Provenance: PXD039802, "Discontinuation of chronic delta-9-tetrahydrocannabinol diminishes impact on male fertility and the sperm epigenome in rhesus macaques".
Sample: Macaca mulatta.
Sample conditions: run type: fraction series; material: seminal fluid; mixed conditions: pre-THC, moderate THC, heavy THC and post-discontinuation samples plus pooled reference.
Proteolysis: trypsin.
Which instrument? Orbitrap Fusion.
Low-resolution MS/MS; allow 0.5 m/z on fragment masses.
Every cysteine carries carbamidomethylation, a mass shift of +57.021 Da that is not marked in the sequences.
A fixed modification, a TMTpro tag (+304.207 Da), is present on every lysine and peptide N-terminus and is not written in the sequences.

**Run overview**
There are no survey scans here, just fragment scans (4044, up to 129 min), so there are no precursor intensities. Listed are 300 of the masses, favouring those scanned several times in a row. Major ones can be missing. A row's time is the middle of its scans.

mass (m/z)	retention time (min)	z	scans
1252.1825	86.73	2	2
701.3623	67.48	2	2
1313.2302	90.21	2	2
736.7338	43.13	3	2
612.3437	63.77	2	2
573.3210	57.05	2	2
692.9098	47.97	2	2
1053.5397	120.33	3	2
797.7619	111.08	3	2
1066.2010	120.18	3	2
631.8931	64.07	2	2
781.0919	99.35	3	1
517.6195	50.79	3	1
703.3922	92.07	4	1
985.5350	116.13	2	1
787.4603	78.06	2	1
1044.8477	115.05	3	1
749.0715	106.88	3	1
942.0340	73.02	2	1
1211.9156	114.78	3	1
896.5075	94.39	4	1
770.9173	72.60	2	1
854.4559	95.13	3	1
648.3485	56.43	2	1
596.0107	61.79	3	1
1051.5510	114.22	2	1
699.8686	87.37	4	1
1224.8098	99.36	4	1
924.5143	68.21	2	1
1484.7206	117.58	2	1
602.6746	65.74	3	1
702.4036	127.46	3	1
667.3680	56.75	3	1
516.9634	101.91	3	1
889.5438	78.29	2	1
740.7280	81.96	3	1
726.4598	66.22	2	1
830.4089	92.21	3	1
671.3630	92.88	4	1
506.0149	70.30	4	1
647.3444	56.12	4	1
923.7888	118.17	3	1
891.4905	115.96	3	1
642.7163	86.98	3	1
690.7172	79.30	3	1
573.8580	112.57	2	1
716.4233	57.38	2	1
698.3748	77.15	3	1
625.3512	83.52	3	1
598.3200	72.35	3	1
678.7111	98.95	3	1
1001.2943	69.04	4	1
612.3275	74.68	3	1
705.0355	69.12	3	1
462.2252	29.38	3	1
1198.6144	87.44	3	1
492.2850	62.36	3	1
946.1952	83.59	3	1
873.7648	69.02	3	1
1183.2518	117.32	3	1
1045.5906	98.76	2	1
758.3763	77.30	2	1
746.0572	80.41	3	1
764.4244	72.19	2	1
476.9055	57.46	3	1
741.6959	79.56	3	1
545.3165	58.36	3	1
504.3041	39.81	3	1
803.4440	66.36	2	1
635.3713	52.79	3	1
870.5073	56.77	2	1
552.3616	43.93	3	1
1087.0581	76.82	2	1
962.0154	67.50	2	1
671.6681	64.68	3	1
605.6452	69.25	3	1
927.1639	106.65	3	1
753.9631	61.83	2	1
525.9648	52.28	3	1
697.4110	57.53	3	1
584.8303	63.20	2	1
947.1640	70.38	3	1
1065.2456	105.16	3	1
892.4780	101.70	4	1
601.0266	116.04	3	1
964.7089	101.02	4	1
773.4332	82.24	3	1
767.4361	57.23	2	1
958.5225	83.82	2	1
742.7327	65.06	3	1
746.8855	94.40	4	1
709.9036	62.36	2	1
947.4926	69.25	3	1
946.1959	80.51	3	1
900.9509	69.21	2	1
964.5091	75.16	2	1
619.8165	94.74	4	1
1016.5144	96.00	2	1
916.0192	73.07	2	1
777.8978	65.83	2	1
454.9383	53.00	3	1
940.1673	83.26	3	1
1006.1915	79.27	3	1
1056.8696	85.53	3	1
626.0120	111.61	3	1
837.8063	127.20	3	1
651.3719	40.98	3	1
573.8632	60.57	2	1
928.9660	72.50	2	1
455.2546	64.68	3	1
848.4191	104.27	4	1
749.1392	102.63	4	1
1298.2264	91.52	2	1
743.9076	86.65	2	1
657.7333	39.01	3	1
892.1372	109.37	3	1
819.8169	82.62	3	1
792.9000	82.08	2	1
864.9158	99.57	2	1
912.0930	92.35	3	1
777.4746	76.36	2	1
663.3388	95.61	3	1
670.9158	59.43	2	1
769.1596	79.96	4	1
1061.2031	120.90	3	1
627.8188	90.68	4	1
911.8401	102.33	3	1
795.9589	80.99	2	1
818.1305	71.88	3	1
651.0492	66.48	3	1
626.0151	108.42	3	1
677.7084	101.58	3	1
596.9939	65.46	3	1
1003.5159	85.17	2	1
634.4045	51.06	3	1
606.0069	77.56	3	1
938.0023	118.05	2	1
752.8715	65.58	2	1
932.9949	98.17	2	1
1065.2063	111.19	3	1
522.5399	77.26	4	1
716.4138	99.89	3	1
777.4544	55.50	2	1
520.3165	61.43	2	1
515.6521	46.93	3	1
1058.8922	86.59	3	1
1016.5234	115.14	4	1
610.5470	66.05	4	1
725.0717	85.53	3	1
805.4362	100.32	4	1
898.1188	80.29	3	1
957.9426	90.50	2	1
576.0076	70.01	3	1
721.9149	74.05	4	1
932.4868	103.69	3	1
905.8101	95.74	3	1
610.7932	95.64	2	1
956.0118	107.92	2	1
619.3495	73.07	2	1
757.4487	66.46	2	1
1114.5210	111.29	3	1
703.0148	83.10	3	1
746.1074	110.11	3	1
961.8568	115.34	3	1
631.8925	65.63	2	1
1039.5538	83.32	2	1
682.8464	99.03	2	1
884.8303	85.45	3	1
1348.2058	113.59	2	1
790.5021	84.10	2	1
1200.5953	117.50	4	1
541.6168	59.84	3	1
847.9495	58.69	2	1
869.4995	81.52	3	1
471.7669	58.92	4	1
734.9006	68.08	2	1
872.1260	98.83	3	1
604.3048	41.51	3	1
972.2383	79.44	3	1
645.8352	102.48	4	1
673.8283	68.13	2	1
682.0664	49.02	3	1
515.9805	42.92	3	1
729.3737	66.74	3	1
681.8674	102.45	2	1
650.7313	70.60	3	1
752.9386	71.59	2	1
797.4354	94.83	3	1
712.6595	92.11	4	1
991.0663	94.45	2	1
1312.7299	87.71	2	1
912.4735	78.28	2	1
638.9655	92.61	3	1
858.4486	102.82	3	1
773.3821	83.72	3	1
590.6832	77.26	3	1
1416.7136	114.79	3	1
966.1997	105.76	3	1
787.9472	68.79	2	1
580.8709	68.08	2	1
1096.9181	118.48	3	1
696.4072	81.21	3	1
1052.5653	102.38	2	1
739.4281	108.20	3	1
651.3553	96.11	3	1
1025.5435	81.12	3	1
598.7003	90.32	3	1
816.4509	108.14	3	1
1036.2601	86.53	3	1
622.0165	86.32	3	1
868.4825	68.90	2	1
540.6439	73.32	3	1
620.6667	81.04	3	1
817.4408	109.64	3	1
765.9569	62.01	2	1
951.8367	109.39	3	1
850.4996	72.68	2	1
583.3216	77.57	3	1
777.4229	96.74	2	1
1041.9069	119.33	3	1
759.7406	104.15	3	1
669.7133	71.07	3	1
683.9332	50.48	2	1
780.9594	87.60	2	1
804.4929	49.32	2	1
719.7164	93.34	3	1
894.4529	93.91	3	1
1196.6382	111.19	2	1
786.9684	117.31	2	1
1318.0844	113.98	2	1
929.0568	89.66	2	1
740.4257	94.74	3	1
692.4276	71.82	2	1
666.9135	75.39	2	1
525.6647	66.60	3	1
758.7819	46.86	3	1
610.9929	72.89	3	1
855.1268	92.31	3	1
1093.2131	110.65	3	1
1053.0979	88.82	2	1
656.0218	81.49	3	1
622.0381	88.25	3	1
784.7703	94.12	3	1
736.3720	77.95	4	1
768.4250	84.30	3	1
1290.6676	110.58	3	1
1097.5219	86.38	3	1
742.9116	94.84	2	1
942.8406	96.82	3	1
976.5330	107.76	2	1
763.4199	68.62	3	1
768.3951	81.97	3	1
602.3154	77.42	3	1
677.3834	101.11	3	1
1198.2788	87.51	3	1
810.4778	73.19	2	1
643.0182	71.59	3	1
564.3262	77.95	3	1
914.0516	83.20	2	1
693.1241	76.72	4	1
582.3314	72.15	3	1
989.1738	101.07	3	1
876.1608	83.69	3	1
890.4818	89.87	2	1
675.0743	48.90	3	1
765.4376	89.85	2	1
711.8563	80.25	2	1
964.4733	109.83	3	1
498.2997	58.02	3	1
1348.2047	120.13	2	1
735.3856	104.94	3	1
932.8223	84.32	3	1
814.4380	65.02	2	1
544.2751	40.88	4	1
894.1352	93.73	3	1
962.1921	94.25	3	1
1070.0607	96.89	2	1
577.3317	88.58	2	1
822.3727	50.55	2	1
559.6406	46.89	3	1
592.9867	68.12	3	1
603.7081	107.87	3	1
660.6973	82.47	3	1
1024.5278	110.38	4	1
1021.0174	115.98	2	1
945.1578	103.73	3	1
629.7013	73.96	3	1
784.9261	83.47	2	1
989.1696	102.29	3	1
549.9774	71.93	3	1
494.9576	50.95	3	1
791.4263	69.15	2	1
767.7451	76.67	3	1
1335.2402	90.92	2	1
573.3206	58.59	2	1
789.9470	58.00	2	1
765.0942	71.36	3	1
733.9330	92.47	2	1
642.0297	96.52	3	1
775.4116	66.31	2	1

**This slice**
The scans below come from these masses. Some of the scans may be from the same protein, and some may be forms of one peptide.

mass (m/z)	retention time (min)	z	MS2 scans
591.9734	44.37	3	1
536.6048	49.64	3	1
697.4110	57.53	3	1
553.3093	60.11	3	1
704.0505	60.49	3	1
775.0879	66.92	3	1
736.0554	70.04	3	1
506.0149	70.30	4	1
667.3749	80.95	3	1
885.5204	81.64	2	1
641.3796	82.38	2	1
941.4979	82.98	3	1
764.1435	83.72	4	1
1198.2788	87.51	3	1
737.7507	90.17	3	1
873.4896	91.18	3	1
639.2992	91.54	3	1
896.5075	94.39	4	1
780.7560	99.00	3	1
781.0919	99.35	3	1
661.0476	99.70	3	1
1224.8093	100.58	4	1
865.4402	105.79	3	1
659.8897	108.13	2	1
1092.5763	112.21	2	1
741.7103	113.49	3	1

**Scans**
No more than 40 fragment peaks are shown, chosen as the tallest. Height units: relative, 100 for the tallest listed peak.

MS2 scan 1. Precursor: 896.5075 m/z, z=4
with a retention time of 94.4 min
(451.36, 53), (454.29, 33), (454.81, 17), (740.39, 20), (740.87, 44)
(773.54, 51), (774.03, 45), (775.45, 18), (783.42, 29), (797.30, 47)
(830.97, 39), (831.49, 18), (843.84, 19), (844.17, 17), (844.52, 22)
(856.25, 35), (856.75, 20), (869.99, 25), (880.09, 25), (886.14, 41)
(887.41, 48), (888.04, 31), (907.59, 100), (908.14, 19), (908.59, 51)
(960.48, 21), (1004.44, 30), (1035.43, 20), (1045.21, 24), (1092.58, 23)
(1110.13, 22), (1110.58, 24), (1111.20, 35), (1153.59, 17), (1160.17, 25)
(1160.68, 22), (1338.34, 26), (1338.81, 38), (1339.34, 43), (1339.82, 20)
ID: TANLNEEVN[Deamidated]KGDILVVATGQPEMVK
Estimated confidence: doubtful, 30%
Other contenders: TANLN[Deamidated]EEVNKGDILVVATGQPEMVK (doubtful, 30%); TAN[Deamidated]LNEEVNKGDILVVATGQPEMVK (doubtful, 25%); TANLNEEVNKGDILVVATGQPEMVK with an M+1 precursor (doubtful, 5%)
Protein: C-1-tetrahydrofolate synthase, cytoplasmic (MTHFD1, A0A1D5QF17)
Fragment assignments, taking the likeliest candidate: 451.36 -> y1 +K, 907.59 -> y5, 454.29 -> y5++, 1035.43 -> y6 +Q, 1092.58 -> y7 +G, 1004.44 -> b13++, 1110.58 -> b15++ +LV, 1160.17 -> b16++ +V, 1338.81 -> b20++

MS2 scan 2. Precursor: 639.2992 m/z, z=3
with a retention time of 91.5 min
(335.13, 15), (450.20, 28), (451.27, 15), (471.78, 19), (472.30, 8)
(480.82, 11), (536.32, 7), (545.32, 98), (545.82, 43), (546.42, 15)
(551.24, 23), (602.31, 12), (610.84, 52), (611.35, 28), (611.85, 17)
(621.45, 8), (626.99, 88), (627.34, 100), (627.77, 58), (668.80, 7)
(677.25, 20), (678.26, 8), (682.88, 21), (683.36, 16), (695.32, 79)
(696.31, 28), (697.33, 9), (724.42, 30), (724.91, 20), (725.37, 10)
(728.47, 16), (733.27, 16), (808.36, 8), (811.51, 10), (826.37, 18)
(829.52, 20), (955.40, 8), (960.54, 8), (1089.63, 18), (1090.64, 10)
ID: unassigned

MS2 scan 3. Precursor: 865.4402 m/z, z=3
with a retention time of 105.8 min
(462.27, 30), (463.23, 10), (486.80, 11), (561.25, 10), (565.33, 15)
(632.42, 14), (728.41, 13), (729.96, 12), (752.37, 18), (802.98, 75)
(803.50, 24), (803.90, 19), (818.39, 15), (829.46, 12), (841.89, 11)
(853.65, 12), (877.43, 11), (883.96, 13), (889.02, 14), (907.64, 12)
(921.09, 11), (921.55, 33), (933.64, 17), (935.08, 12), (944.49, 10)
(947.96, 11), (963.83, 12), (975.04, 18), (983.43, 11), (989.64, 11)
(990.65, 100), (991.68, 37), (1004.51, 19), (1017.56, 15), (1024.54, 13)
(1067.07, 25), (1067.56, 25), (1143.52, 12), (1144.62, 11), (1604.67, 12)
ID: LGSDVTLPCGTANWDAAVTWR
Estimated confidence: fairly confident, 90%
Other contenders: none
Protein: Ciliary neurotrophic factor receptor subunit alpha (CNTFR, F7HC46)
Fragment assignments: 462.27 -> y3 +TWR, 561.25 -> y4 +V, 632.42 -> y5 +A, 818.39 -> y7 +DA, 1004.51 -> y8 +W, 1604.67 -> y14, 802.98 -> y14++, 877.43 -> b6, 990.65 -> b7 +L, 889.02 -> b14++, 1067.07 -> b18++, 729.96 -> b12-H2O++, 463.23 -> y3 13C, 991.68 -> b7 13C

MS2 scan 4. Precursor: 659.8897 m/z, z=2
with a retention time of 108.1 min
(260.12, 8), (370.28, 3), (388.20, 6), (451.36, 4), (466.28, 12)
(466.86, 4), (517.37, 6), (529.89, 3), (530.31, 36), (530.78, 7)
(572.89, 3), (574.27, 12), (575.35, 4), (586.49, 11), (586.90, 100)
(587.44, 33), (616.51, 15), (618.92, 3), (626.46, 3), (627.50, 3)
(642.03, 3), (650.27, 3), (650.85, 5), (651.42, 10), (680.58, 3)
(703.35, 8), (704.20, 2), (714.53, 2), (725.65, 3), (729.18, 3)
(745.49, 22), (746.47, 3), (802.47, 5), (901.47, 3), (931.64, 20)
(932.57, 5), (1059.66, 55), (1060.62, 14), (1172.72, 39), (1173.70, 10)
ID: LVVEWQLQ
Estimated confidence: confident, 99%
Other contenders: none
Protein: NPC intracellular cholesterol transporter 2 (EGK_18376, G7MYT1)
Fragment assignments: 260.12 -> y2 +LQ, 388.20 -> y3 +Q, 574.27 -> y4 +W, 703.35 -> y5 +E, 802.47 -> y6 +V, 901.47 -> y7 +V, 517.37 -> b2 +LV, 616.51 -> b3 +V, 745.49 -> b4 +E, 931.64 -> b5 +W, 1059.66 -> b6 +Q, 1172.72 -> b7 +L, 370.28 -> y3-H2O, 650.85 -> precursor-H2O++, 575.35 -> y4 13C, 704.20 -> y5 13C, 746.47 -> b4 13C, 932.57 -> b5 13C, 1060.62 -> b6 13C, 1173.70 -> b7 13C

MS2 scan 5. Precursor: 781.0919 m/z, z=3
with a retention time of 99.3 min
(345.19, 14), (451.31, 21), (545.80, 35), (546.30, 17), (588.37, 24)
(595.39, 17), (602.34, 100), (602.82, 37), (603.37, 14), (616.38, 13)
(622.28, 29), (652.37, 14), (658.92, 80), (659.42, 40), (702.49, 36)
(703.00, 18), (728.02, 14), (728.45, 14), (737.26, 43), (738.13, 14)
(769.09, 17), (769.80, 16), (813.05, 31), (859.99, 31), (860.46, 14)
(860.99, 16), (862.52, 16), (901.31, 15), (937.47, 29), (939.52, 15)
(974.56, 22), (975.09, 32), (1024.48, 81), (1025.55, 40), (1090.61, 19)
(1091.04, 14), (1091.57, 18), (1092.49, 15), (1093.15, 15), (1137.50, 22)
ID: RIDLSSNLISSIDNDAFR with an M+1 precursor
Estimated confidence: confident, 99%
Other contenders: none
Protein: Opticin (EGK_01778, G7MEW1)
Fragment assignments: 622.28 -> y5, 737.26 -> y6 +D, 937.47 -> y8 +SI, 1024.48 -> y9 +S, 1137.50 -> y10 +I, 769.80 -> y14++, 345.19 -> b3++ +RID, 1090.61 -> b7, 545.80 -> b7++, 602.34 -> b8++ +L, 658.92 -> b9++ +I, 702.49 -> b10++ +S, 859.99 -> b13++ +SID, 974.56 -> b15++ +ND, 738.13 -> y6 13C, 1025.55 -> y9 13C

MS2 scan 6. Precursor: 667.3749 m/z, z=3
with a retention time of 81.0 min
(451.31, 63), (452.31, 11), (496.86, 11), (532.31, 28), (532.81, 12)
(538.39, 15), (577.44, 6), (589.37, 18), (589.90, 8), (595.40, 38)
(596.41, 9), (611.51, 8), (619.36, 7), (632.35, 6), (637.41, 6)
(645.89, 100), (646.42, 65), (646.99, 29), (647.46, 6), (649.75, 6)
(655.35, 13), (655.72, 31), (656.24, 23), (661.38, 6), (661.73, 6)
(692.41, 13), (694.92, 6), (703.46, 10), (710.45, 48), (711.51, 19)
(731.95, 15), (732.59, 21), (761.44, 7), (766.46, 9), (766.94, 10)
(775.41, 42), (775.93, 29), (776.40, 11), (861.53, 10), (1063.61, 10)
ID: QSVIEMANLDGSK
Estimated confidence: confident, 99%
Other contenders: none
Protein: Pro-epidermal growth factor (EGF, F6TFM0)
Fragment assignments: 451.31 -> y1 +K, 538.39 -> y2 +S, 595.40 -> y3 +G, 710.45 -> y4 +D, 619.36 -> b3 +QSV, 861.53 -> b5 +IE, 496.86 -> b6++ +M, 1063.61 -> b7 +A, 532.31 -> b7++, 589.37 -> b8++ +N, 645.89 -> b9++ +L, 703.46 -> b10++ +D, 775.41 -> b12++ +GS, 577.44 -> y3-H2O, 692.41 -> y4-H2O, 766.46 -> b12-H2O++, 731.95 -> b11++ or y11-H2O++, 661.38 -> precursor-H2O+++, 452.31 -> y1 13C, 596.41 -> y3 13C, 711.51 -> y4 13C

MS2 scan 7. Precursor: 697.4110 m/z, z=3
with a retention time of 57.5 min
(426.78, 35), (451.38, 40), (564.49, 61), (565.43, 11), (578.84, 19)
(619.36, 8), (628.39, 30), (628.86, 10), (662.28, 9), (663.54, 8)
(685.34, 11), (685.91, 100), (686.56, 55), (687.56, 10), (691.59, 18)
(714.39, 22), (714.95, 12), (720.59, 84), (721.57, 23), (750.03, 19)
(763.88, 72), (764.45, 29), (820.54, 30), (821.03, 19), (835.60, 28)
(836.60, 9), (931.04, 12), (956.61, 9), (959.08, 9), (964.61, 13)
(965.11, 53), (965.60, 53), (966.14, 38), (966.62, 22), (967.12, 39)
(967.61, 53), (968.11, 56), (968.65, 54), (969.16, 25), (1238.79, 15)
ID: KDCGSVDGVIK
Estimated confidence: confident, 99%
Other contenders: none
Protein: NPC intracellular cholesterol transporter 2 (EGK_18376, G7MYT1)
Fragment assignments: 451.38 -> y1 +K, 564.49 -> y2 +I, 663.54 -> y3 +V, 720.59 -> y4 +G, 835.60 -> y5 +D, 1238.79 -> y9, 426.78 -> b2++ +KD, 578.84 -> b5++ +CGS, 628.39 -> b6++ +V, 685.91 -> b7++ +D, 714.39 -> b8++ +G, 763.88 -> b9++ +V, 820.54 -> b10++ +I, 691.59 -> precursor-H2O+++, 565.43 -> y2 13C, 721.57 -> y4 13C, 836.60 -> y5 13C

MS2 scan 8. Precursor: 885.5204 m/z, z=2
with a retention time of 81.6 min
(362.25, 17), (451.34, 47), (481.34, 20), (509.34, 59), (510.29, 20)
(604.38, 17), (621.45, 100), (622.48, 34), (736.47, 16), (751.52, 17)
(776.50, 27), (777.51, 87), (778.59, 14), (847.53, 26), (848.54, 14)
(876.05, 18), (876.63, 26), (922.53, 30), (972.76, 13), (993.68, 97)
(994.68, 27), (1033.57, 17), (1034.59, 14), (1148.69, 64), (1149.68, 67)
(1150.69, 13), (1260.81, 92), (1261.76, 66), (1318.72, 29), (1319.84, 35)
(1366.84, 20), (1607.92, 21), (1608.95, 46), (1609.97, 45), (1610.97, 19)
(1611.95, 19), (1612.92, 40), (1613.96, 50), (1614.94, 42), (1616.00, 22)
ID: VAEFELPQTK
Estimated confidence: leaning, 75%
Other contenders: GFPGLAGEDGIK with an M+1 precursor (doubtful, 10%); anything else (doubtful, 15%)
Protein: IGBP1 family member C (H9H5J9), if the peptide is right
Fragment assignments, taking the likeliest candidate: 451.34 -> y1 +K, 777.51 -> y4 +PQT, 1366.84 -> y9, 604.38 -> b3 +VAE, 751.52 -> b4 +F, 993.68 -> b6 +EL, 1319.84 -> b9 +PQT, 1149.68 -> y7-NH3, 876.63 -> precursor-H2O++, 778.59 -> y4 13C, 994.68 -> b6 13C, 1150.69 -> y7-NH3 13C

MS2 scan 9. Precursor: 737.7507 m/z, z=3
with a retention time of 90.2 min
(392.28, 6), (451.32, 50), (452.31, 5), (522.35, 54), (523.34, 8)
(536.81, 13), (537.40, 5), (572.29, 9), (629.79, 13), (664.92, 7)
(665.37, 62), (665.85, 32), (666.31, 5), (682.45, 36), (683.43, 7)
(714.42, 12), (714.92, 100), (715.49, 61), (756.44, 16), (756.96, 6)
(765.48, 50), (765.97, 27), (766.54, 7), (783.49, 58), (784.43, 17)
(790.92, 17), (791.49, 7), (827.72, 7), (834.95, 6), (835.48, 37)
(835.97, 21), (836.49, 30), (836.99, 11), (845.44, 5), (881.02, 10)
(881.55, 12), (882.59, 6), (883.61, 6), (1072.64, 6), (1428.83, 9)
ID: ALLQDNIADAVTCAK
Estimated confidence: confident, 99%
Other contenders: none
Protein: Lysozyme C (LYZ, P30201)
Fragment assignments: 451.32 -> y1 +K, 522.35 -> y2 +A, 682.45 -> y3 +C, 783.49 -> y4 +T, 392.28 -> y4++, 1072.64 -> b7, 536.81 -> b7++, 572.29 -> b8++ +A, 629.79 -> b9++ +D, 665.37 -> b10++ +A, 1428.83 -> b11 +V, 714.92 -> b11++, 765.48 -> b12++ +T, 881.02 -> b14++ +CA, 756.44 -> b12-H2O++, 452.31 -> y1 13C, 523.34 -> y2 13C, 683.43 -> y3 13C, 784.43 -> y4 13C

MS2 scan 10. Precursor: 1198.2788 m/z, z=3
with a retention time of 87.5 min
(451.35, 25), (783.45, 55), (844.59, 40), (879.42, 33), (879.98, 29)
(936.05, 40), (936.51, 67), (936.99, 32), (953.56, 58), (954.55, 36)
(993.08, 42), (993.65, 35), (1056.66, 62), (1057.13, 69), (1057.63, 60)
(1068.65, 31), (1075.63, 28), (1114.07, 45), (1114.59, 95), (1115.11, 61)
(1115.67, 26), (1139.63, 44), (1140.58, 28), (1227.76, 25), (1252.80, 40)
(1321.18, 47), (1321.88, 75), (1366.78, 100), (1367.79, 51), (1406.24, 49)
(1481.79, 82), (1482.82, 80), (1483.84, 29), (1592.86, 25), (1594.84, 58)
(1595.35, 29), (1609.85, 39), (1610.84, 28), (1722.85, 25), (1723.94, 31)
Relative to scan 9, this peptide measures about 1381.58 Da heavier. Recurring here: scan 9's y1 and y4. Moved by the same mass, divided by the ion's charge: scan 9's b7++ to 1227.76 (b20++ here).
ID: TPGAVNACHISCNALLQDNIADAVTCAK
Estimated confidence: fairly confident, 90%
Other contenders: none
Protein: Lysozyme C (LYZ, P30201)
Fragment assignments: 451.35 -> y1 +K, 783.45 -> y4 +TCA, 953.56 -> y6 +AV, 1068.65 -> y7 +D, 1139.63 -> y8 +A, 1252.80 -> y9 +I, 1366.78 -> y10 +N, 1481.79 -> y11 +D, 1609.85 -> y12 +Q, 1722.85 -> y13 +L, 844.59 -> b6, 1075.63 -> b8 +AC, 879.42 -> b14++, 936.05 -> b15++ +L, 1056.66 -> b17++ +LQ, 1114.07 -> b18++ +D, 1227.76 -> b20++ +NI, 1592.86 -> y12-NH3, 954.55 -> y6 13C, 1140.58 -> y8 13C, 1367.79 -> y10 13C, 1482.82 -> y11 13C, 1610.84 -> y12 13C, 1723.94 -> y13 13C

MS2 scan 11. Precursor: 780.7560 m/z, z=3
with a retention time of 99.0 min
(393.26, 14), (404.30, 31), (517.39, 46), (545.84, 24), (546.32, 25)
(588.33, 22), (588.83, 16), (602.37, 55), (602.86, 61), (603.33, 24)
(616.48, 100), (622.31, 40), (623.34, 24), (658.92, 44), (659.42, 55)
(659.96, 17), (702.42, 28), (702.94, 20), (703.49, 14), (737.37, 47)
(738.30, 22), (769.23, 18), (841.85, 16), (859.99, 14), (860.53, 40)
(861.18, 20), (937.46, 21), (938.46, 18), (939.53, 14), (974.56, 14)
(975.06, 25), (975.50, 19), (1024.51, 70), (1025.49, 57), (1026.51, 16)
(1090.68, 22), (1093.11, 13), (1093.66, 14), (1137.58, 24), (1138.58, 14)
ID: RIDLSSNLISSIDNDAFR
Estimated confidence: fairly confident, 90%
Other contenders: none
Protein: Opticin (EGK_01778, G7MEW1)
Fragment assignments: 393.26 -> y3 +AFR, 622.31 -> y5 +ND, 737.37 -> y6 +D, 937.46 -> y8 +SI, 1024.51 -> y9 +S, 1137.58 -> y10 +I, 1090.68 -> b7, 545.84 -> b7++, 602.37 -> b8++ +L, 658.92 -> b9++ +I, 702.42 -> b10++ +S, 859.99 -> b13++ +SID, 974.56 -> b15++ +ND, 738.30 -> y6 13C, 1025.49 -> y9 13C, 1138.58 -> y10 13C

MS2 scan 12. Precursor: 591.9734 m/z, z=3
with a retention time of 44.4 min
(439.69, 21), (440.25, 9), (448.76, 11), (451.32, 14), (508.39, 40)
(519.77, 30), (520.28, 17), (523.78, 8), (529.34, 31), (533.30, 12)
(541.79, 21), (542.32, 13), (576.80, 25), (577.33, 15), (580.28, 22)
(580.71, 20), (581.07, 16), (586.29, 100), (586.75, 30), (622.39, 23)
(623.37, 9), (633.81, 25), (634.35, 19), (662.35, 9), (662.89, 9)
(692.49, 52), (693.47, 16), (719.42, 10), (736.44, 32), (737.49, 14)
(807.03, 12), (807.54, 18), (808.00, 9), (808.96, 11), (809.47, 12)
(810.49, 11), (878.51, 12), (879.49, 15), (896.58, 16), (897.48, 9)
ID: SHYWCNNGK
Estimated confidence: confident, 99%
Other contenders: none
Protein: Lysozyme C (LYZ, P30201)
Fragment assignments: 451.32 -> y1 +K, 508.39 -> y2 +G, 622.39 -> y3 +N, 736.44 -> y4 +N, 896.58 -> y5 +C, 448.76 -> y5++, 541.79 -> y6++ +W, 529.34 -> b2 +SH, 878.51 -> b4 +YW, 519.77 -> b5++ +C, 576.80 -> b6++ +N, 633.81 -> b7++ +N, 662.35 -> b8++ +G, 586.29 -> precursor-H2O+++, 737.49 -> y4 13C, 897.48 -> y5 13C

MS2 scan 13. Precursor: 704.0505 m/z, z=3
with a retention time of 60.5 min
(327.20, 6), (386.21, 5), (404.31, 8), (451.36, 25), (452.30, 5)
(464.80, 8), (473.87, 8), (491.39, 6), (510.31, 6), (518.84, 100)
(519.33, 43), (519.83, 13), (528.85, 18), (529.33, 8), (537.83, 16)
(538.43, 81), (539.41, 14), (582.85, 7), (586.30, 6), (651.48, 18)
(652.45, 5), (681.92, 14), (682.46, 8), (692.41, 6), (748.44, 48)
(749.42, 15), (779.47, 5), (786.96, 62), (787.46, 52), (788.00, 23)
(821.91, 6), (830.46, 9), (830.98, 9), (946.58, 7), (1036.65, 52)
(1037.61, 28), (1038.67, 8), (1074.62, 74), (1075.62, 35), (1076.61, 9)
ID: VSPCPTQPCQLSK
Estimated confidence: confident, 99%
Other contenders: none
Protein: NPC intracellular cholesterol transporter 2 (EGK_18376, G7MYT1)
Fragment assignments: 451.36 -> y1 +K, 538.43 -> y2 +S, 651.48 -> y3 +L, 779.47 -> y4 +Q, 1036.65 -> y6 +PC, 518.84 -> y6++, 582.85 -> y7++ +Q, 681.92 -> y9++ +PT, 404.31 -> b1 +V, 491.39 -> b2 +S, 748.44 -> b4 +PC, 946.58 -> b6 +PT, 473.87 -> b6++, 1074.62 -> b7 +Q, 537.83 -> b7++, 586.30 -> b8++ +P, 786.96 -> b11++ +CQL, 830.46 -> b12++ +S, 464.80 -> b6-H2O++, 528.85 -> b7-H2O++, 452.30 -> y1 13C, 539.41 -> y2 13C, 652.45 -> y3 13C, 749.42 -> b4 13C, 1037.61 -> y6 13C, 1075.62 -> b7 13C

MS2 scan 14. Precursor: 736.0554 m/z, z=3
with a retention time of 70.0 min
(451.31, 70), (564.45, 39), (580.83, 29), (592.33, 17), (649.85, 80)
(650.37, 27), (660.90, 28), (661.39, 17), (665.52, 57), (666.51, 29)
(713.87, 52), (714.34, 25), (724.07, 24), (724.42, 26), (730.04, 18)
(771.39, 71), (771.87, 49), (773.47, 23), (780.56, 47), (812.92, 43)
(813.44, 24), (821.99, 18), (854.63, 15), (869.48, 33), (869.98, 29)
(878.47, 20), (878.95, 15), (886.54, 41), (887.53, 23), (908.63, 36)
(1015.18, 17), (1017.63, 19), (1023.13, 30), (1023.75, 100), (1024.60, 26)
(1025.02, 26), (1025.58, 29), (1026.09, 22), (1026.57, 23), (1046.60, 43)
ID: ASYFICHDQDTIK
Estimated confidence: confident, 99%
Other contenders: none
Protein: Phosphopentomutase (PGM2, H9EV43)
Fragment assignments: 451.31 -> y1 +K, 564.45 -> y2 +I, 665.52 -> y3 +T, 780.56 -> y4 +D, 908.63 -> y5 +Q, 1023.75 -> y6 +D, 580.83 -> y7++ +H, 660.90 -> y8++ +C, 773.47 -> b4, 886.54 -> b5 +I, 1046.60 -> b6 +C, 592.33 -> b7++ +H, 649.85 -> b8++ +D, 713.87 -> b9++ +Q, 771.39 -> b10++ +D, 821.99 -> b11++ +T, 878.47 -> b12++ +I, 812.92 -> b11-H2O++, 666.51 -> y3 13C, 887.53 -> b5 13C, 1024.60 -> y6 13C

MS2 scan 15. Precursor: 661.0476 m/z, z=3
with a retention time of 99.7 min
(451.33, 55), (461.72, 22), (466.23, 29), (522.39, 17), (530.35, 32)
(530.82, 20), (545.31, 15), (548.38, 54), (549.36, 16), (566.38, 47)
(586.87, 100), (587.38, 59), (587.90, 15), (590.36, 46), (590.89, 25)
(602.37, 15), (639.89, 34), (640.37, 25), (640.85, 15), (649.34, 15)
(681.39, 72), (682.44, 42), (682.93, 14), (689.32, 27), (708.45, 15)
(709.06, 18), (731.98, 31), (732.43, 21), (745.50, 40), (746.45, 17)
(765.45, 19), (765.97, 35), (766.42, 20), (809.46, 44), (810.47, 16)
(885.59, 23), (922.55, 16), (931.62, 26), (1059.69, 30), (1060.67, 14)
Relative to scan 4, this peptide measures about 662.36 Da heavier. Shared peaks include scan 4's b4, b5 and b6. Moved by the same mass: that scan's y2 to 922.55 (y5 here).
ID: LVVEWQLQDDK
Estimated confidence: confident, 99%
Other contenders: none
Protein: NPC intracellular cholesterol transporter 2 (EGK_18376, G7MYT1)
Fragment assignments: 451.33 -> y1 +K, 566.38 -> y2 +D, 681.39 -> y3 +D, 809.46 -> y4 +Q, 922.55 -> y5 +L, 461.72 -> y5++, 745.50 -> b4, 931.62 -> b5 +W, 466.23 -> b5++, 1059.69 -> b6 +Q, 530.35 -> b6++, 586.87 -> b7++ +L, 708.45 -> b9++ +QD, 765.97 -> b10++ +D, 682.44 -> y3 13C, 746.45 -> b4 13C, 810.47 -> y4 13C, 1060.67 -> b6 13C

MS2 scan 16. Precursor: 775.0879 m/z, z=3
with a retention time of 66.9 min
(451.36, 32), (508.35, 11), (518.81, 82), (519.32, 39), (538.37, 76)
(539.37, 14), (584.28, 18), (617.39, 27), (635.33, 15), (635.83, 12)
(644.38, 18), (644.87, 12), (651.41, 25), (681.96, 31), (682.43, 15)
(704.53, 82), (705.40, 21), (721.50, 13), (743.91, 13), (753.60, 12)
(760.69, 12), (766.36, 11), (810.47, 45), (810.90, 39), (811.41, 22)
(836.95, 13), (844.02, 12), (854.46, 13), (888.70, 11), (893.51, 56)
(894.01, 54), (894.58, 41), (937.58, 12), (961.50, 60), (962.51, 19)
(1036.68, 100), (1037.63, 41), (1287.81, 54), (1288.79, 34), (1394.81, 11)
Against scan 13, this peptide measures about 213.11 Da heavier. The peaks in common include scan 13's y1, y2, y3, y6, y6++ and y9++. Shifted by that mass, divided by the ion's charge: that scan's b1 to 617.39 (b3 here), b2 to 704.53 (b4 here), b4 to 961.50 (b6 here), b7 to 1287.81 (b9 here), b7++ to 644.38 (b9++ here).
ID: VNVSPCPTQPCQLSK
Estimated confidence: confident, 99%
Other contenders: none
Protein: NPC intracellular cholesterol transporter 2 (EGK_18376, G7MYT1)
Fragment assignments: 451.36 -> y1 +K, 538.37 -> y2 +S, 651.41 -> y3 +L, 1036.68 -> y6 +PCQ, 518.81 -> y6++, 681.96 -> y9++ +PTQ, 810.47 -> y11++ +PC, 617.39 -> b3 +VNV, 704.53 -> b4 +S, 961.50 -> b6 +PC, 1287.81 -> b9 +PTQ, 644.38 -> b9++, 836.95 -> b12++ +PCQ, 893.51 -> b13++ +L, 635.33 -> b9-H2O++, 539.37 -> y2 13C, 705.40 -> b4 13C, 962.51 -> b6 13C, 1037.63 -> y6 13C, 1288.79 -> b9 13C

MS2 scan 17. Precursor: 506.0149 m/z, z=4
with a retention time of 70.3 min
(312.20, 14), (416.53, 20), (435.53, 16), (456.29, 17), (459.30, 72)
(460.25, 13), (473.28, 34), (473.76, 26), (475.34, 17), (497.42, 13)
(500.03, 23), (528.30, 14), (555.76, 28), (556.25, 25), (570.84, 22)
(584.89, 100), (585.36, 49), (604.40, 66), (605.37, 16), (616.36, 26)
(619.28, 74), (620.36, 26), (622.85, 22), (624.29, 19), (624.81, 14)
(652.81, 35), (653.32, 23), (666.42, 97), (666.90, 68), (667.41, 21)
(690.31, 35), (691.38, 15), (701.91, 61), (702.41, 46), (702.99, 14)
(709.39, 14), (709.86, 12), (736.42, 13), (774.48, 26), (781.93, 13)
ID: GLELGHSGLYACFHR
Estimated confidence: confident, 99%
Other contenders: none
Protein: Ciliary neurotrophic factor receptor subunit alpha (CNTFR, F7HC46)
Fragment assignments: 312.20 -> y2 +HR, 459.30 -> y3 +F, 619.28 -> y4 +C, 690.31 -> y5 +A, 555.76 -> y9++, 624.29 -> y10++ +H, 652.81 -> y11++ +G, 709.39 -> y12++ +L, 473.28 -> y12+++, 475.34 -> b2 +GL, 604.40 -> b3 +E, 774.48 -> b5 +LG, 456.29 -> b6++ +H, 500.03 -> b7++ +S, 528.30 -> b8++ +G, 584.89 -> b9++ +L, 666.42 -> b10++ +Y, 701.91 -> b11++ +A, 781.93 -> b12++ +C, 460.25 -> y3 13C, 605.37 -> b3 13C, 620.36 -> y4 13C, 691.38 -> y5 13C

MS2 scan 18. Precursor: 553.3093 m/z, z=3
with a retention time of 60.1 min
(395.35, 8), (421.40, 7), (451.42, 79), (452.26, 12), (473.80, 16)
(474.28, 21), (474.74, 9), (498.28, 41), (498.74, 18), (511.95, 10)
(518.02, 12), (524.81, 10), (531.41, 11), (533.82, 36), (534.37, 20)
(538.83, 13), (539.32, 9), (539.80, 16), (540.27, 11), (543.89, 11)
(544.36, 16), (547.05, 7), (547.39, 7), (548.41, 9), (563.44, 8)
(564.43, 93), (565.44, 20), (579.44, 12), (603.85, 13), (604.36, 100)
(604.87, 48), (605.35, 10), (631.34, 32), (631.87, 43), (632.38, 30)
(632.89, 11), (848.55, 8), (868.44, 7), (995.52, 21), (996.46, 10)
Compared with scan 7, this peptide measures about 432.31 Da lighter. The peaks in common include that scan's y1 and y2. Shifted by that mass, divided by the ion's charge: that scan's b8++ to 498.28 (b7++ here), b10++ to 604.36 (b9++ here).
ID: DCGSVDGVIK
Estimated confidence: fairly confident, 90%
Other contenders: none
Protein: NPC intracellular cholesterol transporter 2 (EGK_18376, G7MYT1)
Fragment assignments: 451.42 -> y1 +K, 564.43 -> y2 +I, 539.80 -> y8++, 995.52 -> b7, 498.28 -> b7++, 604.36 -> b9++ +VI, 538.83 -> b8-H2O++, 452.26 -> y1 13C, 565.44 -> y2 13C, 996.46 -> b7 13C

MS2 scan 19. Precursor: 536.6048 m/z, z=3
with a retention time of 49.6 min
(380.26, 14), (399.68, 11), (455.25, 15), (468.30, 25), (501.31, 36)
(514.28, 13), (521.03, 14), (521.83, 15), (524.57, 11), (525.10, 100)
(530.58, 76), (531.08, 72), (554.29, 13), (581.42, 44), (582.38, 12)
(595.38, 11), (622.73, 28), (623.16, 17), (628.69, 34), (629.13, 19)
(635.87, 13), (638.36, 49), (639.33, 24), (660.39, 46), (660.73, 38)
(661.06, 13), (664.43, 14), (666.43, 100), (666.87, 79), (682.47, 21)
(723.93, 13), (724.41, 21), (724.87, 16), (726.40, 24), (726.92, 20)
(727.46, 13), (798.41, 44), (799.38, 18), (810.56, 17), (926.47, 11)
ID: YLTQCHYYR
Estimated confidence: confident, 99%
Other contenders: none
Protein: IGBP1 family member C (H9H5J9)
Fragment assignments: 501.31 -> y3 +YYR, 638.36 -> y4 +H, 798.41 -> y5 +C, 399.68 -> y5++, 926.47 -> y6 +Q, 514.28 -> y7++ +T, 468.30 -> b1 +Y, 581.42 -> b2 +L, 682.47 -> b3 +T, 810.56 -> b4 +Q, 554.29 -> b6++ +CH, 635.87 -> b7++ +Y, 664.43 -> b3-H2O, 530.58 -> precursor-H2O+++, 582.38 -> b2 13C, 639.33 -> y4 13C, 799.38 -> y5 13C

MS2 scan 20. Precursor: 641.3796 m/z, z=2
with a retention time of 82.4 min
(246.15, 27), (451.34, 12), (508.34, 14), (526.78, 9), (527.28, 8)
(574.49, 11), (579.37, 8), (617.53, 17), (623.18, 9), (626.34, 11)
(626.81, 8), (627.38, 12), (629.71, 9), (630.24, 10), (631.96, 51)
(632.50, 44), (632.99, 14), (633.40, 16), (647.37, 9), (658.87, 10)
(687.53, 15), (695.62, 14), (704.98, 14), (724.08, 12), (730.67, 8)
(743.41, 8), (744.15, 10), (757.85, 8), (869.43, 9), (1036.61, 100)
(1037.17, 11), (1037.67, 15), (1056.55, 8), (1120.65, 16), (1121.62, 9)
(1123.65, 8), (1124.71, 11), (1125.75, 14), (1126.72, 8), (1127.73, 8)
ID: GIVISFDAR
Estimated confidence: fairly confident, 95%
Other contenders: none
Protein: Phosphopentomutase (PGM2, H9EV43)
Fragment assignments: 246.15 -> y2 +AR, 508.34 -> y4 +FD, 574.49 -> b3 +GIV, 687.53 -> b4 +I, 1036.61 -> b7 +SFD, 631.96 -> precursor-H2O++

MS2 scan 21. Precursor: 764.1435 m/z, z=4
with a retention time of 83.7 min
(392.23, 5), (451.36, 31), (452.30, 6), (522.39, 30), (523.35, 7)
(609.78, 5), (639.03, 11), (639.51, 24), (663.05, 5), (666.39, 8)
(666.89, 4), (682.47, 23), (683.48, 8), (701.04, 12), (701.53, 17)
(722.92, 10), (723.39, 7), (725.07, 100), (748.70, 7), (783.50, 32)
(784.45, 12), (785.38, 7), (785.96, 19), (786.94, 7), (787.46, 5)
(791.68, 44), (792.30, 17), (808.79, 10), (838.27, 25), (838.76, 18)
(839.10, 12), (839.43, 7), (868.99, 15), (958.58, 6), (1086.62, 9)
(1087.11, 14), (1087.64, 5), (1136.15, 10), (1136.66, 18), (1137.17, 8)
Relative to scan 10, this peptide measures about 539.27 Da lighter. Recurring here: scan 10's y1 and y4. Moved by the same mass, divided by the ion's charge: scan 10's b14++ to 609.78 (b8++ here), b15++ to 666.39 (b9++ here).
ID: ACHISCNALLQDNIADAVTCAK
Estimated confidence: confident, 99%
Other contenders: none
Protein: Lysozyme C (LYZ, P30201)
Fragment assignments: 451.36 -> y1 +K, 522.39 -> y2 +A, 682.47 -> y3 +C, 783.50 -> y4 +T, 392.23 -> y4++, 609.78 -> b8++, 666.39 -> b9++ +L, 722.92 -> b10++ +L, 1086.62 -> b17++, 1136.15 -> b18++ +V, 452.30 -> y1 13C, 523.35 -> y2 13C, 683.48 -> y3 13C, 784.45 -> y4 13C

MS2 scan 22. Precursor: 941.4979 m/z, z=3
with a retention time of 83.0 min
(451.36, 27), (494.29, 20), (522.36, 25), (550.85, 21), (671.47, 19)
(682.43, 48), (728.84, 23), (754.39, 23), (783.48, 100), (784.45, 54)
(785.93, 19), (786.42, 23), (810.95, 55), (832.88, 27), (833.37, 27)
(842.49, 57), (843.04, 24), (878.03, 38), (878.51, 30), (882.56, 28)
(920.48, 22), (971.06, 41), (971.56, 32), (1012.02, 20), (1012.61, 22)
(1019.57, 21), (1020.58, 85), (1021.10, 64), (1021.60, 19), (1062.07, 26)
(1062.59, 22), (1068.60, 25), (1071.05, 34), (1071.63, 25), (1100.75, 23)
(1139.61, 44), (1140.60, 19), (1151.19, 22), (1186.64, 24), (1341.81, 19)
Against scan 21, the neutral mass is about 231.07 Da lighter. The peaks in common include scan 21's y1, y2, y3 and y4. Moved by the same mass, divided by the ion's charge: that scan's b8++ to 494.29 (b6++ here), b9++ to 550.85 (b7++ here), b17++ to 971.06 (b15++ here), b18++ to 1020.58 (b16++ here).
ID: HISCNALLQDNIADAVTCAK
Estimated confidence: confident, 99%
Other contenders: none
Protein: Lysozyme C (LYZ, P30201)
Fragment assignments: 451.36 -> y1 +K, 522.36 -> y2 +A, 682.43 -> y3 +C, 783.48 -> y4 +T, 882.56 -> y5 +V, 1068.60 -> y7 +DA, 1139.61 -> y8 +A, 494.29 -> b6++, 1100.75 -> b7 +L, 550.85 -> b7++, 1341.81 -> b9 +LQ, 671.47 -> b9++, 728.84 -> b10++ +D, 785.93 -> b11++ +N, 842.49 -> b12++ +I, 878.03 -> b13++ +A, 971.06 -> b15++ +DA, 1020.58 -> b16++ +V, 1071.05 -> b17++ +T, 1151.19 -> b18++ +C, 1186.64 -> b19++ +A, 833.37 -> b12-H2O++, 1062.07 -> b17-H2O++, 1012.02 -> b16-NH3++ or b16-H2O++, 784.45 -> y4 13C, 1140.60 -> y8 13C

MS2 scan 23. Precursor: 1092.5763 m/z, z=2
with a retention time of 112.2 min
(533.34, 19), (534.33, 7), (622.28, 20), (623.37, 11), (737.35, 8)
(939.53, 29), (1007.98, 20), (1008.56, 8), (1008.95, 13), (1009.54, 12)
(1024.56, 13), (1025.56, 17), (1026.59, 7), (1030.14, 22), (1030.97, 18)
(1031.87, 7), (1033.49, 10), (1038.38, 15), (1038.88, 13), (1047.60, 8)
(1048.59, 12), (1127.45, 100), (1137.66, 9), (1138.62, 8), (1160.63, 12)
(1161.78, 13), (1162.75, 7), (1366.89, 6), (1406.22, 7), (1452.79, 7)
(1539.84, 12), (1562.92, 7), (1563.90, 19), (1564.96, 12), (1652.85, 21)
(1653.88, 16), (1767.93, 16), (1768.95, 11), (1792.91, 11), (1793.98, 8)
Against scan 11, the neutral mass is about 156.11 Da lighter. Recurring here: scan 11's y5, y6, y9 and y10.
ID: IDLSSNLISSIDNDAFR
Estimated confidence: fairly confident, 90%
Other contenders: none
Protein: Opticin (EGK_01778, G7MEW1)
Fragment assignments: 622.28 -> y5, 737.35 -> y6 +D, 1024.56 -> y9 +SSI, 1137.66 -> y10 +I, 533.34 -> b2 +ID, 1047.60 -> b7, 1160.63 -> b8 +I, 1562.92 -> b12, 534.33 -> b2 13C, 623.37 -> y5 13C, 1138.62 -> y10 13C

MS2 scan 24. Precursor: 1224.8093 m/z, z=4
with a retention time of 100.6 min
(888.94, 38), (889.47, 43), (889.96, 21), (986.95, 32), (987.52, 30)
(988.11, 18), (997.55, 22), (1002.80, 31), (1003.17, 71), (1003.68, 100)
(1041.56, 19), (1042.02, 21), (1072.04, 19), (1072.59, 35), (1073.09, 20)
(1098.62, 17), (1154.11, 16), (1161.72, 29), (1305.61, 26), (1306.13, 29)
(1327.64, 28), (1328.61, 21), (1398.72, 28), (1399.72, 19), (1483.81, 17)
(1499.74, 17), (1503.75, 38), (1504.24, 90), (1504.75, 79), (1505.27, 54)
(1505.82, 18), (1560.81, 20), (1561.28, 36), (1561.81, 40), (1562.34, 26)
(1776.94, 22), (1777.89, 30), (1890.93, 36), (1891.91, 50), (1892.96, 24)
ID: WESNYNTQATNYNPGDQSTDYGIFQINSHYWCNN[Deamidated]GK
Estimated confidence: doubtful, 25%
Other contenders: WESNYNTQATNYNPGDQSTDYGIFQINSHYWCN[Deamidated]NGK (doubtful, 10%); WESNYNTQATNYNPGDQSTDYGIFQIN[Deamidated]SHYWCNNGK (doubtful, 10%); WESNYNTQATNYNPGDQSTDYGIFQ[Deamidated]INSHYWCNNGK (doubtful, 5%); anything else (tentative, 50%)
Protein: Lysozyme C (LYZ, P30201), if the peptide is right
Fragment assignments, taking the likeliest candidate: 986.95 -> y13++, 1072.04 -> y15++ +GI, 1503.75 -> y23++, 1003.17 -> y23+++, 1560.81 -> y24++ +N, 1098.62 -> b6, 1327.64 -> b8 +TQ, 1398.72 -> b9 +A, 1499.74 -> b10 +T, 1776.94 -> b12 +NY, 1890.93 -> b13 +N, 1328.61 -> b8 13C, 1399.72 -> b9 13C, 1891.91 -> b13 13C

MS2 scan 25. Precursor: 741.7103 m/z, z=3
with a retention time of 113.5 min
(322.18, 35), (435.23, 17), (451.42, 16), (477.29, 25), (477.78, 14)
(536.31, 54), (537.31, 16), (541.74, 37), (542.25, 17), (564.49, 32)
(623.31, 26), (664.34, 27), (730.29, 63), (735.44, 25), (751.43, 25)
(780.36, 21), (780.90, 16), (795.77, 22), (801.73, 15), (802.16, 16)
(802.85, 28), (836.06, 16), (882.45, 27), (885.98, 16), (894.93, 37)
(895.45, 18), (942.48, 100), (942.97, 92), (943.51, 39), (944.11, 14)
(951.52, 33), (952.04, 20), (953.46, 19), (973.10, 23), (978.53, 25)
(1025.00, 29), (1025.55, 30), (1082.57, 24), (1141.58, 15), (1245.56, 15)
ID: FVEAMAEYNEAQTLFR
Estimated confidence: confident, 99%
Other contenders: none
Protein: Syntaxin-2 (STX2, H9ESG0)
Fragment assignments: 322.18 -> y2 +FR, 435.23 -> y3 +L, 536.31 -> y4 +T, 664.34 -> y5 +Q, 735.44 -> y6 +A, 978.53 -> y8 +NE, 1141.58 -> y9 +Y, 751.43 -> b4, 882.45 -> b5 +M, 953.46 -> b6 +A, 477.29 -> b6++, 1082.57 -> b7 +E, 541.74 -> b7++, 1245.56 -> b8 +Y, 623.31 -> b8++, 780.36 -> b11++ +NEA, 894.93 -> b13++ +QT, 951.52 -> b14++ +L, 1025.00 -> b15++ +F, 885.98 -> b13-H2O++, 942.48 -> b14-H2O++, 537.31 -> y4 13C

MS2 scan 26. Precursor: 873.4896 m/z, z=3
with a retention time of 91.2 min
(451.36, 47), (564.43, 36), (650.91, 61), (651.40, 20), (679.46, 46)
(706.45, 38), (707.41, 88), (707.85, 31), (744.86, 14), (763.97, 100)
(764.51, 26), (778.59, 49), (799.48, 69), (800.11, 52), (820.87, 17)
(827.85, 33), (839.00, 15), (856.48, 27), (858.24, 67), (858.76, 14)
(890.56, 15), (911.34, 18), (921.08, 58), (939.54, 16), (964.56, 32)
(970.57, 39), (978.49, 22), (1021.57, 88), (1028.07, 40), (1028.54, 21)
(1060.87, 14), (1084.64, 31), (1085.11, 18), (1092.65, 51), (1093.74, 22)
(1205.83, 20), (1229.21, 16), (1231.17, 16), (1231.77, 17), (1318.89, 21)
ID: TCLALDGHQLLAGGEVDLK
Estimated confidence: confident, 99%
Other contenders: none
Protein: Pro-epidermal growth factor (EGF, F6TFM0)
Fragment assignments: 451.36 -> y1 +K, 564.43 -> y2 +L, 679.46 -> y3 +D, 778.59 -> y4 +V, 964.56 -> y6 +GE, 1021.57 -> y7 +G, 1092.65 -> y8 +A, 1205.83 -> y9 +L, 1318.89 -> y10 +L, 820.87 -> y13++ +GHQ, 978.49 -> b6, 650.91 -> b9++ +GHQ, 707.41 -> b10++ +L, 763.97 -> b11++ +L, 799.48 -> b12++ +A, 827.85 -> b13++ +G, 856.48 -> b14++ +G, 921.08 -> b15++ +E, 1028.07 -> b17++ +VD, 1084.64 -> b18++ +L, 890.56 -> y5-NH3, 970.57 -> y16++ or b16++, 1093.74 -> y8 13C

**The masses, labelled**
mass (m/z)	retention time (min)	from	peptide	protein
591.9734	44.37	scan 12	SHYWCNNGK	LYZ
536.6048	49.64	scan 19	YLTQCHYYR	IGBP1 family member C (H9H5J9)
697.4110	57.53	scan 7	KDCGSVDGVIK	NPC intracellular cholesterol transporter 2 (G7MYT1)
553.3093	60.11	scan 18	DCGSVDGVIK	NPC intracellular cholesterol transporter 2 (G7MYT1)
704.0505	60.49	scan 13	VSPCPTQPCQLSK	NPC intracellular cholesterol transporter 2 (G7MYT1)
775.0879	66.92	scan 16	VNVSPCPTQPCQLSK	NPC intracellular cholesterol transporter 2 (G7MYT1)
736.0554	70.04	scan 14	ASYFICHDQDTIK	PGM2
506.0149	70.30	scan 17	GLELGHSGLYACFHR	CNTFR
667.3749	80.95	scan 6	QSVIEMANLDGSK	EGF
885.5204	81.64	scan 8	VAEFELPQTK (uncertain)	IGBP1 family member C (H9H5J9), if the peptide is right
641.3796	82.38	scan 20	GIVISFDAR	PGM2
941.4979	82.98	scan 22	HISCNALLQDNIADAVTCAK	LYZ
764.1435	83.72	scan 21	ACHISCNALLQDNIADAVTCAK	LYZ
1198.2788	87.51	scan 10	TPGAVNACHISCNALLQDNIADAVTCAK	LYZ
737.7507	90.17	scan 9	ALLQDNIADAVTCAK	LYZ
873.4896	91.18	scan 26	TCLALDGHQLLAGGEVDLK	EGF
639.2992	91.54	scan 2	not assigned	-
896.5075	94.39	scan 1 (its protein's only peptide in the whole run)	TANLNEEVN[Deamidated]KGDILVVATGQPEMVK (uncertain)	MTHFD1 (rests on one peptide)
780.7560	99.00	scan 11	RIDLSSNLISSIDNDAFR	Opticin (G7MEW1)
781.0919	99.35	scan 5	RIDLSSNLISSIDNDAFR with an M+1 precursor	Opticin (G7MEW1)
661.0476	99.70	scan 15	LVVEWQLQDDK	NPC intracellular cholesterol transporter 2 (G7MYT1)
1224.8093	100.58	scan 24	WESNYNTQATNYNPGDQSTDYGIFQINSHYWCNN[Deamidated]GK (only a guess)	LYZ, if the peptide is right
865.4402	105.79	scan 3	LGSDVTLPCGTANWDAAVTWR	CNTFR
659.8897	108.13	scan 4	LVVEWQLQ	NPC intracellular cholesterol transporter 2 (G7MYT1)
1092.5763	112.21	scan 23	IDLSSNLISSIDNDAFR	Opticin (G7MEW1)
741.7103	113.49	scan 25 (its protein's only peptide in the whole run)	FVEAMAEYNEAQTLFR	STX2 (rests on one peptide)

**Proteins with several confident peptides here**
- Scans 3 and 17: 2 peptides of Ciliary neurotrophic factor receptor subunit alpha (CNTFR, F7HC46). These scans cover residues 67-87 and 107-121 of its 402 residues.
- Scans 4, 7, 13, 15, 16 and 18: 6 peptides of NPC intracellular cholesterol transporter 2 (EGK_18376, G7MYT1). These scans cover residues 25-35, 37-51 and 124-134 of its 201 residues.
- Scans 5, 11 and 23: 2 peptides of Opticin (EGK_01778, G7MEW1). These scans cover residues 181-198 of its 332 residues.
- Scans 6 and 26: 2 peptides of Pro-epidermal growth factor (EGF, F6TFM0). These scans cover residues 668-680 and 784-802 of its 1213 residues.
- Scans 9, 10, 12, 21 and 22: 5 peptides of Lysozyme C (LYZ, P30201). These scans cover residues 79-115 of its 148 residues. Scan 24 may belong here too.
- Scans 14 and 20: 2 peptides of Phosphopentomutase (PGM2, H9EV43). These scans cover residues 100-108 and 479-491 of its 612 residues.